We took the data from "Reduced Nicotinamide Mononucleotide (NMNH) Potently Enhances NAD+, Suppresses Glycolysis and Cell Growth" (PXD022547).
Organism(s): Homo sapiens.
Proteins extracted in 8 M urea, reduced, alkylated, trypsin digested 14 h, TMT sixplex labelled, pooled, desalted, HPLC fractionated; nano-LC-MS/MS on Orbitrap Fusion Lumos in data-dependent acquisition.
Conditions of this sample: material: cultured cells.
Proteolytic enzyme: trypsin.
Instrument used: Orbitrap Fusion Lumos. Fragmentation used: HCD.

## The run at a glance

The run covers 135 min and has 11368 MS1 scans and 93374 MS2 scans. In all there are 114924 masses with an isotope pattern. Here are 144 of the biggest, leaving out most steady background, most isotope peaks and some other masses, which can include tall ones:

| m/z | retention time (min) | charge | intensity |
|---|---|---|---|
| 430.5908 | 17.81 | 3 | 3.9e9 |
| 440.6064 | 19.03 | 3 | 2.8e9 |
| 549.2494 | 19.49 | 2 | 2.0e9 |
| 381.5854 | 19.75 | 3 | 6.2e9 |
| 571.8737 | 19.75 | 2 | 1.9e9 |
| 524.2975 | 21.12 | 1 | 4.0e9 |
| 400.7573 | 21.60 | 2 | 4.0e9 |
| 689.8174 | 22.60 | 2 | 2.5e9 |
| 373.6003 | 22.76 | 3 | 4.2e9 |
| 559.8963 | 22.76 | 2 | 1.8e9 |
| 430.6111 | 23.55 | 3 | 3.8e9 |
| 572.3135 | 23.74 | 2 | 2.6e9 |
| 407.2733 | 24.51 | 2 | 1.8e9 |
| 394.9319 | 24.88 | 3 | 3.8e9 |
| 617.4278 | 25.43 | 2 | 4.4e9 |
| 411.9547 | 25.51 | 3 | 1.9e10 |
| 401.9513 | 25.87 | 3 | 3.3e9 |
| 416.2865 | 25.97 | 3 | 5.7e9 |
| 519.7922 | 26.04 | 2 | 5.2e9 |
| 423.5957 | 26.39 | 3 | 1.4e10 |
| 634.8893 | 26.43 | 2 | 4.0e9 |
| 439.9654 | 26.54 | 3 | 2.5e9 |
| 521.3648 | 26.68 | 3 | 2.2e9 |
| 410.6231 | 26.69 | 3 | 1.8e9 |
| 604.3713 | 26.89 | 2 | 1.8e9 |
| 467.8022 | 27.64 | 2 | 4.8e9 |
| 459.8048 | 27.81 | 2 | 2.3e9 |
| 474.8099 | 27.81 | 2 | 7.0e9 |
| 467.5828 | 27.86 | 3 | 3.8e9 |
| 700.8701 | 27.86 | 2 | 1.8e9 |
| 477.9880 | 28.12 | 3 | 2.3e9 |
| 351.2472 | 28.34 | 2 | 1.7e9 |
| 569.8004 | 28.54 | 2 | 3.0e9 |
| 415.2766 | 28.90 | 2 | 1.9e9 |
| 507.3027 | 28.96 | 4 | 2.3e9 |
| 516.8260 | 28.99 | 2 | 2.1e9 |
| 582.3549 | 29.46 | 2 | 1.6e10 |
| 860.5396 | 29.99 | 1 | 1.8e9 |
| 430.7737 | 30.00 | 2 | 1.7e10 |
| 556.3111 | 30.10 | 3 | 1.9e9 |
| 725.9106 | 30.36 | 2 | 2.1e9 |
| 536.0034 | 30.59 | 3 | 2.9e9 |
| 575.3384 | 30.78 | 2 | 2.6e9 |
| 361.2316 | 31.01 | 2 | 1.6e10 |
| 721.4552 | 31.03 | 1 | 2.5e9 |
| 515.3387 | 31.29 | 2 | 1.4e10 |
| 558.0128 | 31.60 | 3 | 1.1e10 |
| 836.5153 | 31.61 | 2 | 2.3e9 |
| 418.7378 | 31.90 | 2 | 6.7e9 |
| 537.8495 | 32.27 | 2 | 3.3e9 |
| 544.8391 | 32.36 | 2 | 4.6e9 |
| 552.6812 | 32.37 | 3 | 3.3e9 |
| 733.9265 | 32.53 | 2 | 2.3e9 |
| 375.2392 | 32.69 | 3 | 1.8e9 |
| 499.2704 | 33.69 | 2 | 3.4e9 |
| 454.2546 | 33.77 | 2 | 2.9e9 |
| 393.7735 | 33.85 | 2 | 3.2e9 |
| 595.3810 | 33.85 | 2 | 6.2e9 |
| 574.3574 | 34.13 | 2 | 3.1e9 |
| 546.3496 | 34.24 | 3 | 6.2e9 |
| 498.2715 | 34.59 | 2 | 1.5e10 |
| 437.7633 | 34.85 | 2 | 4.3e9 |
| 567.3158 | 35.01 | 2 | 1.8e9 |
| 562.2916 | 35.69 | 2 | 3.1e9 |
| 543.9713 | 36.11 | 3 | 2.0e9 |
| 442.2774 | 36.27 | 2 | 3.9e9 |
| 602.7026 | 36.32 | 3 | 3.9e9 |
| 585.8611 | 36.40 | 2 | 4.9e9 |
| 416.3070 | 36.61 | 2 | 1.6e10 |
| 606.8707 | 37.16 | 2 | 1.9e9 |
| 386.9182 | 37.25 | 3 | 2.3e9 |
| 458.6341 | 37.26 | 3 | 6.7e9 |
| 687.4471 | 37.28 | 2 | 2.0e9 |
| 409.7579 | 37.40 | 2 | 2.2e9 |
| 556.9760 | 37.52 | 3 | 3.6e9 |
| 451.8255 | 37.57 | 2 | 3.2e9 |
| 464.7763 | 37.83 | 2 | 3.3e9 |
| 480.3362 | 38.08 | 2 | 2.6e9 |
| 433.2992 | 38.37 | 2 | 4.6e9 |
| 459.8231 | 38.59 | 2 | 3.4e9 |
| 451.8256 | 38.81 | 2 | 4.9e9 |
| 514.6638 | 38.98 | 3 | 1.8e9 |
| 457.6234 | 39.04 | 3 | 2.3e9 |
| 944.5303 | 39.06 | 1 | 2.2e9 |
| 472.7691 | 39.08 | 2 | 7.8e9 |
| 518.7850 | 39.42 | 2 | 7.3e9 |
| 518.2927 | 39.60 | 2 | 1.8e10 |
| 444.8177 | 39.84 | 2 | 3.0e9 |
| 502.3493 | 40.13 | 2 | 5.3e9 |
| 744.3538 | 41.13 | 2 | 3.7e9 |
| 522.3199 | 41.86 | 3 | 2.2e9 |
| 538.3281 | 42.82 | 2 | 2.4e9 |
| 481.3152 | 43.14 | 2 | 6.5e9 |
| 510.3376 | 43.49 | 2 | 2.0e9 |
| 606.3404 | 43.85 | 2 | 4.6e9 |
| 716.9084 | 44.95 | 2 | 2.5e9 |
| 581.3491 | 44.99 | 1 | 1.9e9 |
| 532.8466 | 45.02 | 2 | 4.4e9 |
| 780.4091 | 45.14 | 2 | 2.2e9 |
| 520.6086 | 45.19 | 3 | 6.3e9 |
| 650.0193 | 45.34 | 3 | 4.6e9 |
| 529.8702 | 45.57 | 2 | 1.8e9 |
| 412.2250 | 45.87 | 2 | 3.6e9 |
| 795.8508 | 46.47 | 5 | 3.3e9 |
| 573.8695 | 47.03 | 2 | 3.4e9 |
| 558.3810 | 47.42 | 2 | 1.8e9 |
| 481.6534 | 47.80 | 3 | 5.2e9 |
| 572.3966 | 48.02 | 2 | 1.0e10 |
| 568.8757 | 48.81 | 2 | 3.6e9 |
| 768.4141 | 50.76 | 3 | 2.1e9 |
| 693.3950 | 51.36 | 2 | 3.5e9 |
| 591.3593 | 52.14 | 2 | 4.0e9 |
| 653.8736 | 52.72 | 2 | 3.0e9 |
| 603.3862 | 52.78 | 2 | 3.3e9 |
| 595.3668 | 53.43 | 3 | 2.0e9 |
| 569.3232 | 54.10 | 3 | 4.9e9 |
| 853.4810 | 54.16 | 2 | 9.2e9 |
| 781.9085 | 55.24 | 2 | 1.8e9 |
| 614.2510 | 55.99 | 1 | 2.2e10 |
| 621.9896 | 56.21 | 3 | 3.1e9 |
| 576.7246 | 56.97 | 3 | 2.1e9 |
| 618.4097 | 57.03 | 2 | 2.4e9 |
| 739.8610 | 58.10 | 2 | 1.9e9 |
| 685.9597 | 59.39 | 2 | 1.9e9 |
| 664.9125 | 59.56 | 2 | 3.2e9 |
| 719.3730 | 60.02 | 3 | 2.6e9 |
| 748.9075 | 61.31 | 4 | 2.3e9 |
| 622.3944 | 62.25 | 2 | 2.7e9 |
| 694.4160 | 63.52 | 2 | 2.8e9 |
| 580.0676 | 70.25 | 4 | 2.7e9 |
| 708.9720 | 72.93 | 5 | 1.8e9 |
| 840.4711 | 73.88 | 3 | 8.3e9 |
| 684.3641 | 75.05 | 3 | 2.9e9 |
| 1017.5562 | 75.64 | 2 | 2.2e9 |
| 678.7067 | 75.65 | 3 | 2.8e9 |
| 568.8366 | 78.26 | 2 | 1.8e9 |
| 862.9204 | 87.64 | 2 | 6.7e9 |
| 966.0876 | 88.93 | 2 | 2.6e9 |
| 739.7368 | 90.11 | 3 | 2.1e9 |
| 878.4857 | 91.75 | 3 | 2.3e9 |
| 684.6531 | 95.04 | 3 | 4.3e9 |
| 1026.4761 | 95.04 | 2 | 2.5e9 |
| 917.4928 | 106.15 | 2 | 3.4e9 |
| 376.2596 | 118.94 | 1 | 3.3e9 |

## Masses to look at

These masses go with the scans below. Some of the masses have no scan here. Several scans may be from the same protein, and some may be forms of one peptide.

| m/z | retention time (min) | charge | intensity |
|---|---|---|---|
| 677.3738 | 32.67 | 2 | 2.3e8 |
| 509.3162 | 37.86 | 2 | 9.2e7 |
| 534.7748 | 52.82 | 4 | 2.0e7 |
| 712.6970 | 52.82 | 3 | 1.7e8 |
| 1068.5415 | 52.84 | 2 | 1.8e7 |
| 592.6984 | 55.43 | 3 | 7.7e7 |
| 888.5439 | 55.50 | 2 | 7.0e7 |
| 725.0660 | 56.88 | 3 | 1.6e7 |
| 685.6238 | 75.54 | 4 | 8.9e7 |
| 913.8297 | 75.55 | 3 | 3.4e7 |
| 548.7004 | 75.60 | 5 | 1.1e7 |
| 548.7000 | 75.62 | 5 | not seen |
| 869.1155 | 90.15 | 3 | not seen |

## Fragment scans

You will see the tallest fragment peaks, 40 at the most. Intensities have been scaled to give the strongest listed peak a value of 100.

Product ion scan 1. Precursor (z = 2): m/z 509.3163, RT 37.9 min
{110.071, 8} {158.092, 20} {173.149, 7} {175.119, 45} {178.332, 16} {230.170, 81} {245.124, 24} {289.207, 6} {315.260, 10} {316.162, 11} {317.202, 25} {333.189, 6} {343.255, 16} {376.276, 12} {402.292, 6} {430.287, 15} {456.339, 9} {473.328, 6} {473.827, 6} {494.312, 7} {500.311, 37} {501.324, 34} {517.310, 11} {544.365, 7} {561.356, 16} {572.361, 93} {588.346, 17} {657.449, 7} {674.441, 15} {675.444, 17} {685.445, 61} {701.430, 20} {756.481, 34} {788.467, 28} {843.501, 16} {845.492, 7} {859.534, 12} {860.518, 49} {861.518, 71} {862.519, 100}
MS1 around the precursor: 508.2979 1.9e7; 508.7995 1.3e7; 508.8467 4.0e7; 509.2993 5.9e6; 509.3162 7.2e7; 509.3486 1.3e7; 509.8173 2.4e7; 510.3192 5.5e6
Marked peaks:
mz,ion
158.092,y1-NH3
175.119,y1
230.170,cleaved tag
245.124,y2-NH3
289.207,a1
316.162,y3-NH3
317.202,b1
333.189,y3
402.292,a2
430.287,b2
473.328,a3
500.311,p-H2O²⁺
501.324,b3
517.310,y5
544.365,a4
572.361,b4
588.346,y6
657.449,a5
685.445,b5
701.430,y7
756.481,b6
Putative peptide: (tmt)-SLAALASR (0.99)

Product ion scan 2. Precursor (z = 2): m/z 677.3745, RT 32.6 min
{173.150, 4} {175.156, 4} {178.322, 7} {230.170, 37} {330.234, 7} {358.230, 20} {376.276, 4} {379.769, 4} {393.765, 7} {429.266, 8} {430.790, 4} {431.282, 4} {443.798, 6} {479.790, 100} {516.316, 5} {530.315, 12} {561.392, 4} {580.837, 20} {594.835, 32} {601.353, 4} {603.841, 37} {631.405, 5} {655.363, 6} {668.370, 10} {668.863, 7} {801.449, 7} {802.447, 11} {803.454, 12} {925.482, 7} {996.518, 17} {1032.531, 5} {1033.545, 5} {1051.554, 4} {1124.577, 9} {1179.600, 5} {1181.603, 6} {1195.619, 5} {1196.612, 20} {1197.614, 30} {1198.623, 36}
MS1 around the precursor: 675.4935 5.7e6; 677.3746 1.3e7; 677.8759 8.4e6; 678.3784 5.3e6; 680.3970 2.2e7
Marked peaks:
mz,ion
230.170,cleaved tag
330.234,a1
358.230,b1
429.266,b2
479.790,b5²⁺
530.315,b6²⁺
594.835,b7²⁺
601.353,internal AK(tmt)GD
668.370,p-H2O²⁺
668.863,p-NH3²⁺
925.482,y6
996.518,y7
Putative peptide: (tmt)-QAK(tmt)GDTEF (0.95)

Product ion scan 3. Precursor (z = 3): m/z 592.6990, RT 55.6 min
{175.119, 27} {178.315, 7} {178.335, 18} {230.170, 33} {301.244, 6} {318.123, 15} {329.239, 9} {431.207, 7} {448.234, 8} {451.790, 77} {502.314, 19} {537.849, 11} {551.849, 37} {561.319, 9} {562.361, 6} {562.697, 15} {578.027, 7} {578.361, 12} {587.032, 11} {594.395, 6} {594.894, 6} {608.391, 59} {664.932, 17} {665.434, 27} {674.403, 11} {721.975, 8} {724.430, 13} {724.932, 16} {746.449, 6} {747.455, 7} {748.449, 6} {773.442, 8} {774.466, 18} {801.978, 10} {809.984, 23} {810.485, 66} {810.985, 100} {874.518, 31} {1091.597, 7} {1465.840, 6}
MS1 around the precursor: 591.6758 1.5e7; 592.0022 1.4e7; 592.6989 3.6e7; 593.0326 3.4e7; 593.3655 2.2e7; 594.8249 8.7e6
Marked peaks:
mz,ion
175.119,y1
230.170,cleaved tag
301.244,a1
318.123,y2-NH3
329.239,b1
431.207,y3-NH3
448.234,y3
451.790,b4²⁺
502.314,b5²⁺
551.849,b6²⁺
561.319,y4
608.391,b7²⁺
664.932,b8²⁺
665.434,b8²⁺ M+1
674.403,y5
724.430,y10²⁺
724.932,y10²⁺ M+1
874.518,y7
Putative peptide: (tmt)-VK(tmt)TDTVLILC(cam)R (0.99)

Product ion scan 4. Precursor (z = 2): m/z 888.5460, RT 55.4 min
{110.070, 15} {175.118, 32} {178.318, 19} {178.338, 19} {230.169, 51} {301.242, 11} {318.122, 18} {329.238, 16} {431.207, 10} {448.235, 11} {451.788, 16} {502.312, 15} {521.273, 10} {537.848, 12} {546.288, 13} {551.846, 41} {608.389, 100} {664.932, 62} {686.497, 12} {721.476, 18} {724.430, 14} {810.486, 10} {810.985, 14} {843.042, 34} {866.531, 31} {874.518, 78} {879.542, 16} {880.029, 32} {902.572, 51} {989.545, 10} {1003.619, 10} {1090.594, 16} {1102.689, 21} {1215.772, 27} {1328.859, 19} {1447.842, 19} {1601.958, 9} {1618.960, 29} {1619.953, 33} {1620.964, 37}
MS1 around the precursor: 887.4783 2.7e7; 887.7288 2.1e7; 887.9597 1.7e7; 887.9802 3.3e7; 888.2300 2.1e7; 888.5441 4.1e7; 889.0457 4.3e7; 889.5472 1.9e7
The same neutral mass as scan 3, at another charge and at about the same time. The peaks in common include that scan's b5²⁺, b6²⁺, b7²⁺, b8²⁺, y1, y3, y7 and y10²⁺.
Marked peaks:
mz,ion
175.118,y1
230.169,cleaved tag
301.242,a1
318.122,y2-NH3
329.238,b1
431.207,y3-NH3
448.235,y3
502.312,b5²⁺
551.846,b6²⁺
608.389,b7²⁺
664.932,b8²⁺
686.497,b2
721.476,b9²⁺
724.430,y10²⁺
874.518,y7
879.542,p-H2O²⁺
880.029,p-NH3²⁺
902.572,b4
989.545,y8
1003.619,b5
1090.594,y9
1102.689,b6
1215.772,b7
1328.859,b8
1447.842,y10
1601.958,b10
Putative peptide: (tmt)-VK(tmt)TDTVLILC(cam)R (0.99)

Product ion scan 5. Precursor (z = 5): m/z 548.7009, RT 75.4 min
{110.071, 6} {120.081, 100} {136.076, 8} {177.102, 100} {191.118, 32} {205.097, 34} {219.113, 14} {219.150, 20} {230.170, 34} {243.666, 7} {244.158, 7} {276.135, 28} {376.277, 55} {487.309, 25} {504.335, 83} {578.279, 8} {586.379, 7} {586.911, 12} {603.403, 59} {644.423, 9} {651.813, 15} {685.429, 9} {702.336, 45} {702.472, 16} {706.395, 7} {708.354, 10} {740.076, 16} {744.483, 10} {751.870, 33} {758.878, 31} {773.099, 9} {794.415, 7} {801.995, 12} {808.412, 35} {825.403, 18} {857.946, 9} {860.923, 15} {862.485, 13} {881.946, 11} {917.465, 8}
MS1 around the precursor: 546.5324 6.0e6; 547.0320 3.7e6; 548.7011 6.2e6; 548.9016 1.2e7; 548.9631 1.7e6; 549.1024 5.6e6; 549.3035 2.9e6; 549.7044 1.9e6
Marked peaks:
mz,ion
110.071,H immonium
120.081,F immonium
177.102,a2
191.118,internal FA-CO
205.097,b2
219.113,internal FA
230.170,cleaved tag
244.158,y2-NH3²⁺
276.135,b3
376.277,y1
487.309,y2-NH3
504.335,y2
586.379,y3-NH3
586.911,y6²⁺
603.403,y3
644.423,y7²⁺
702.472,y4
706.395,y14³⁺
740.076,y15³⁺
744.483,y9²⁺
773.099,y16³⁺
801.995,y10²⁺
Putative peptide: GFAFVTFDDHDTVDK(tmt)IVVQK(tmt) (0.99)

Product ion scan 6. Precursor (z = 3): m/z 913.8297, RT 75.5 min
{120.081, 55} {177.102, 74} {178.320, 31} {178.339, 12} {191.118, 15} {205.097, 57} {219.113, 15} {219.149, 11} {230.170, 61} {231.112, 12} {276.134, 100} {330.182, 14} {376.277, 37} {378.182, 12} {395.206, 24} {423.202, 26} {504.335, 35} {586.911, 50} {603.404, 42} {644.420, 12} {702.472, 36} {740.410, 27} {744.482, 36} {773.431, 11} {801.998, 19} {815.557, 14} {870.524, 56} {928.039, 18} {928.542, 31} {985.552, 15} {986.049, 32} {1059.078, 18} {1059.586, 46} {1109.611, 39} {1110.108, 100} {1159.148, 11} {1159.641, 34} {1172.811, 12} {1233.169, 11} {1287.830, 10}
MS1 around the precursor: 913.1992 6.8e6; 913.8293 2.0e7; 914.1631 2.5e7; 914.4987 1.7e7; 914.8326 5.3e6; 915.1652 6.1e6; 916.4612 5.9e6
Same neutral mass as scan 5, in a different charge state and at about the same time. Recurring here: that scan's y1, y2, y3, y4, y6²⁺, y7²⁺, y9²⁺ and y10²⁺.
Marked peaks:
mz,ion
120.081,F immonium
177.102,a2
191.118,internal FA-CO
205.097,b2
219.113,internal FA
230.170,cleaved tag
276.134,b3
376.277,y1
395.206,a4
423.202,b4
504.335,y2
586.911,y6²⁺
603.404,y3
644.420,y7²⁺
702.472,y4
744.482,y9²⁺
801.998,y10²⁺
815.557,y5
870.524,y11²⁺
928.039,y12²⁺
928.542,y12²⁺ M+1
985.552,y13²⁺
986.049,y13²⁺ M+1
1059.078,y14²⁺
1109.611,y15²⁺
1110.108,y15²⁺ M+1
1159.148,y16²⁺
1172.811,y6
1287.830,y7
Putative peptide: GFAFVTFDDHDTVDK(tmt)IVVQK(tmt) (0.99)

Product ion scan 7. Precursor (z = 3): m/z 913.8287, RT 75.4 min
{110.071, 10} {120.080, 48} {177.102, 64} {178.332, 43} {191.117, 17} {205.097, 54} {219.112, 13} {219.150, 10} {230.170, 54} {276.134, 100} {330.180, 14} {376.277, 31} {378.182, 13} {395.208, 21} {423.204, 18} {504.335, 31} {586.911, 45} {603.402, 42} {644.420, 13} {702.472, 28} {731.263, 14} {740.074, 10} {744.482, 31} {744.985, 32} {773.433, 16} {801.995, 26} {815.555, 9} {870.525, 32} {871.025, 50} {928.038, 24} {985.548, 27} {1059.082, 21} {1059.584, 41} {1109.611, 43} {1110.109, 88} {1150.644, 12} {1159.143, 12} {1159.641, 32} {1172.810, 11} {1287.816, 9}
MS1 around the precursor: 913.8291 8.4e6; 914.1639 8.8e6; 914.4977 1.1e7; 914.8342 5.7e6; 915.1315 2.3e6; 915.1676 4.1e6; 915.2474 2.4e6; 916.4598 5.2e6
Same precursor as scan 6 and at about the same time. The peaks in common include scan 6's y9²⁺, y10²⁺, y11²⁺, y12²⁺, y13²⁺, y14²⁺, y15²⁺ and y16²⁺.
Marked peaks:
mz,ion
110.071,H immonium
120.080,F immonium
177.102,a2
191.117,internal FA-CO
205.097,b2
219.112,internal FA
230.170,cleaved tag
276.134,b3
376.277,y1
395.208,a4
423.204,b4
504.335,y2
586.911,y6²⁺
603.402,y3
644.420,y7²⁺
702.472,y4
744.482,y9²⁺
744.985,y9²⁺ M+1
801.995,y10²⁺
815.555,y5
870.525,y11²⁺
871.025,y11²⁺ M+1
928.038,y12²⁺
985.548,y13²⁺
1059.082,y14²⁺
1059.584,y14²⁺ M+1
1109.611,y15²⁺
1110.109,y15²⁺ M+1
1159.143,y16²⁺
1159.641,y16²⁺ M+1
1172.810,y6
Putative peptide: GFAFVTFDDHDTVDK(tmt)IVVQK(tmt) (0.99)

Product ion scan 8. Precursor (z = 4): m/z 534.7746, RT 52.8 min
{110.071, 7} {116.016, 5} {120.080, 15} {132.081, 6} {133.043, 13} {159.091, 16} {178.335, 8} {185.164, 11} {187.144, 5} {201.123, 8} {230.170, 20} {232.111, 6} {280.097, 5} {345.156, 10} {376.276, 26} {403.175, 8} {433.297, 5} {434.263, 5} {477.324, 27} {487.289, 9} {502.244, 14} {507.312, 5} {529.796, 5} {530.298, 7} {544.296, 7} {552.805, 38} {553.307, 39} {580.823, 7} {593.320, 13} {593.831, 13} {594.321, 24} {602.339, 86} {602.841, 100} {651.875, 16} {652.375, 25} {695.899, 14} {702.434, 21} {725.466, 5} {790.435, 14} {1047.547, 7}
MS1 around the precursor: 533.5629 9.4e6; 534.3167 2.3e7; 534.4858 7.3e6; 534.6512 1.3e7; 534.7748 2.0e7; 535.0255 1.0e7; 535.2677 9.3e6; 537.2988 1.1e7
Marked peaks:
mz,ion
133.043,C(cam) immonium
159.091,W immonium
230.170,cleaved tag
345.156,b3
376.276,y1
403.175,internal MRD
477.324,y2
487.289,y6²⁺
502.244,internal VMRD
544.296,y7-NH3²⁺
552.805,y7²⁺
553.307,y7²⁺ M+1
593.831,y8-NH3²⁺
602.339,y8²⁺
602.841,y8²⁺ M+1
651.875,y9²⁺
652.375,y9²⁺ M+1
702.434,y4
Putative peptide: WGTLTDC(cam)VVMRDPQTK(tmt) (0.99)

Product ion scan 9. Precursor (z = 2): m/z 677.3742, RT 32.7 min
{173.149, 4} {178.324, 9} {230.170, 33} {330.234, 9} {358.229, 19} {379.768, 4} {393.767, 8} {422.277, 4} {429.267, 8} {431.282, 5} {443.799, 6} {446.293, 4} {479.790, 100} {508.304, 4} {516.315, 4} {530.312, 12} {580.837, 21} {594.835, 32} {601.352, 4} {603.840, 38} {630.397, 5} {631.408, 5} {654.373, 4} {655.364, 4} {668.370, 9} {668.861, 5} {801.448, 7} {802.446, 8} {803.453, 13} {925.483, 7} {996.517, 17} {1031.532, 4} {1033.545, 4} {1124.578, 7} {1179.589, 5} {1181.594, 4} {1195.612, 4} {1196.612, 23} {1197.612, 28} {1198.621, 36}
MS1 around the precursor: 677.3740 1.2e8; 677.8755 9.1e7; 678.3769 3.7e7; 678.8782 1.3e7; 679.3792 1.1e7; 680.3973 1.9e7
The same precursor as scan 2 and at about the same time. The peaks in common include that scan's b1, b2, b5²⁺, b6²⁺, b7²⁺, y6 and y7.
Marked peaks:
mz,ion
230.170,cleaved tag
330.234,a1
358.229,b1
422.277,b4²⁺
429.267,b2
479.790,b5²⁺
530.312,b6²⁺
594.835,b7²⁺
601.352,internal AK(tmt)GD
668.370,p-H2O²⁺
668.861,p-NH3²⁺
925.483,y6
996.517,y7
Putative peptide: (tmt)-QAK(tmt)GDTEF (0.98)

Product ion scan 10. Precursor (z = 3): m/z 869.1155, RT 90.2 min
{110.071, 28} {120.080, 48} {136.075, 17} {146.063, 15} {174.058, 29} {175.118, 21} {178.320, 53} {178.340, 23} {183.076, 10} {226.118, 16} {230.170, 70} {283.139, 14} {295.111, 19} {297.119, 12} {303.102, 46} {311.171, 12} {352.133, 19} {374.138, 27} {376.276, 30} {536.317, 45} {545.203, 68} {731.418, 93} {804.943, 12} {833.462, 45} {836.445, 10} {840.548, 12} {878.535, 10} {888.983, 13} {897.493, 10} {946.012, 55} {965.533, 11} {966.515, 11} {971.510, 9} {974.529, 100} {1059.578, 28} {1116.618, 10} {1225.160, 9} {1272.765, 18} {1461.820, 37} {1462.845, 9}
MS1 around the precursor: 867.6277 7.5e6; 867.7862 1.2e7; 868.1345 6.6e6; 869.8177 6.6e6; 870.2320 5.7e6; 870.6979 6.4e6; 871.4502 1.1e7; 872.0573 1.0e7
Marked peaks:
mz,ion
120.080,F immonium
146.063,a1
174.058,b1
175.118,y1
226.118,internal PQ
230.170,cleaved tag
283.139,internal GPQ
303.102,b2
374.138,b3
536.317,y4
545.203,b5
731.418,y10²⁺
804.943,y11²⁺
833.462,y12²⁺
888.983,y13-NH3²⁺
897.493,y13²⁺
946.012,y14²⁺
965.533,y15-H2O²⁺
974.529,y15²⁺
1059.578,y17²⁺
1116.618,y18²⁺
1461.820,y10
Putative peptide: (ac)-MEANGLGPQGFPELK(tmt)NDTFLR (0.99)

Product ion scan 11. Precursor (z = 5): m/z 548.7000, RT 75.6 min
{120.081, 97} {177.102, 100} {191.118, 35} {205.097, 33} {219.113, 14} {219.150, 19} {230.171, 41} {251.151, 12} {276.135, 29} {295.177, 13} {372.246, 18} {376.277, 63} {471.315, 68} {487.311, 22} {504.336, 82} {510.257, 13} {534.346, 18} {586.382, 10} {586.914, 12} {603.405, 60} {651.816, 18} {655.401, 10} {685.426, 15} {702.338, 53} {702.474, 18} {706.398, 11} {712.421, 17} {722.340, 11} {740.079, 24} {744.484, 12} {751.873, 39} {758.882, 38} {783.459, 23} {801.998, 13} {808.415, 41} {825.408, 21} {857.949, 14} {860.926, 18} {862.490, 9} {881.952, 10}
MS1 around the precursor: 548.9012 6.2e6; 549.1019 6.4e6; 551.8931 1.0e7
The same neutral mass as scan 7, at another charge and at about the same time. Recurring here: scan 7's b3, y1, y2, y3, y4, y6²⁺, y9²⁺ and y10²⁺.
Marked peaks:
mz,ion
120.081,F immonium
177.102,a2
191.118,internal FA-CO
205.097,b2
219.113,internal FA
230.171,cleaved tag
276.135,b3
376.277,y1
487.311,y2-NH3
504.336,y2
586.382,y3-NH3
586.914,y6²⁺
603.405,y3
702.474,y4
706.398,y14³⁺
740.079,y15³⁺
744.484,y9²⁺
801.998,y10²⁺
Putative peptide: GFAFVTFDDHDTVDK(tmt)IVVQK(tmt) (0.99)

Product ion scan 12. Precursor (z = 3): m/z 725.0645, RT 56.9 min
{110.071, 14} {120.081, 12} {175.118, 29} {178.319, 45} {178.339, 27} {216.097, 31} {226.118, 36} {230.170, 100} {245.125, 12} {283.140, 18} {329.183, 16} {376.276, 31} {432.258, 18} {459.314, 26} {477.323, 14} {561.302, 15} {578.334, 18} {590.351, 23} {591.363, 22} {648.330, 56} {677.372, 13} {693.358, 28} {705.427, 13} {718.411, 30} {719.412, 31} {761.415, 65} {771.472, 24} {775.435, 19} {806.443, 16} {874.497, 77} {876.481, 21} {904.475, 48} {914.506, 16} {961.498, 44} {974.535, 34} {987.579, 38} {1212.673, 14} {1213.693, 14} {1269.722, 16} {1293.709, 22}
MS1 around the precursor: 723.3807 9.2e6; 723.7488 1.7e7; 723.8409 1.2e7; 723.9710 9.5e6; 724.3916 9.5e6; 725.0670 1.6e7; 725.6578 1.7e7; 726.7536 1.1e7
Marked peaks:
mz,ion
175.118,y1
226.118,internal PQ
230.170,cleaved tag
245.125,y2-NH3
283.140,internal GPQ
432.258,y4
459.314,b2
561.302,y5
590.351,b3
648.330,y6
718.411,b4
761.415,y7
775.435,b5
874.497,y8
876.481,a6
904.475,b6
961.498,b7
987.579,y9
1212.673,y11
1269.722,y12
Putative peptide: K(tmt)TMQGEGPQLLLSEAVSR (0.98)

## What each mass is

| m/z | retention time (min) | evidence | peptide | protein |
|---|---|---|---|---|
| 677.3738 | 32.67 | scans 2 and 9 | (tmt)-QAK(tmt)GDTEF | CACYBP |
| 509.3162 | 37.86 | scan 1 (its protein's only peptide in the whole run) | (tmt)-SLAALASR | MRPL20 (rests on one peptide) |
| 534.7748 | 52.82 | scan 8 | WGTLTDC(cam)VVMRDPQTK(tmt) | HNRNPA3 |
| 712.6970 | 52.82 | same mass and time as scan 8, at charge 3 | WGTLTDC(cam)VVMRDPQTK(tmt) | HNRNPA3 |
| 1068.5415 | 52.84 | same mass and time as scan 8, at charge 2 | WGTLTDC(cam)VVMRDPQTK(tmt) | HNRNPA3 |
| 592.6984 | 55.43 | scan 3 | (tmt)-VK(tmt)TDTVLILC(cam)R | CACYBP |
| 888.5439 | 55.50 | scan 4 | (tmt)-VK(tmt)TDTVLILC(cam)R | CACYBP |
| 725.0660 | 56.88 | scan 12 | K(tmt)TMQGEGPQLLLSEAVSR | BAG6 |
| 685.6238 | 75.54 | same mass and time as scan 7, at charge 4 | GFAFVTFDDHDTVDK(tmt)IVVQK(tmt) | HNRNPA3 |
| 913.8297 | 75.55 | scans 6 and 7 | GFAFVTFDDHDTVDK(tmt)IVVQK(tmt) | HNRNPA3 |
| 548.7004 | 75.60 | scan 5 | GFAFVTFDDHDTVDK(tmt)IVVQK(tmt) | HNRNPA3 |
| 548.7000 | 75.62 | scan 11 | GFAFVTFDDHDTVDK(tmt)IVVQK(tmt) | HNRNPA3 |
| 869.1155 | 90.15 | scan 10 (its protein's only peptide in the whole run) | (ac)-MEANGLGPQGFPELK(tmt)NDTFLR | UROD (rests on one peptide) |

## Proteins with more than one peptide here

- Scans 2, 3, 4 and 9: 2 peptides of Calcyclin-binding protein (CACYBP, Q9HB71). These scans cover residues 145-155 and 221-228 of its 228 residues.
- Scans 5, 6, 7, 8 and 11: 2 peptides of Heterogeneous nuclear ribonucleoprotein A3 (HNRNPA3, P51991). These scans cover residues 58-73 and 168-187 of its 378 residues.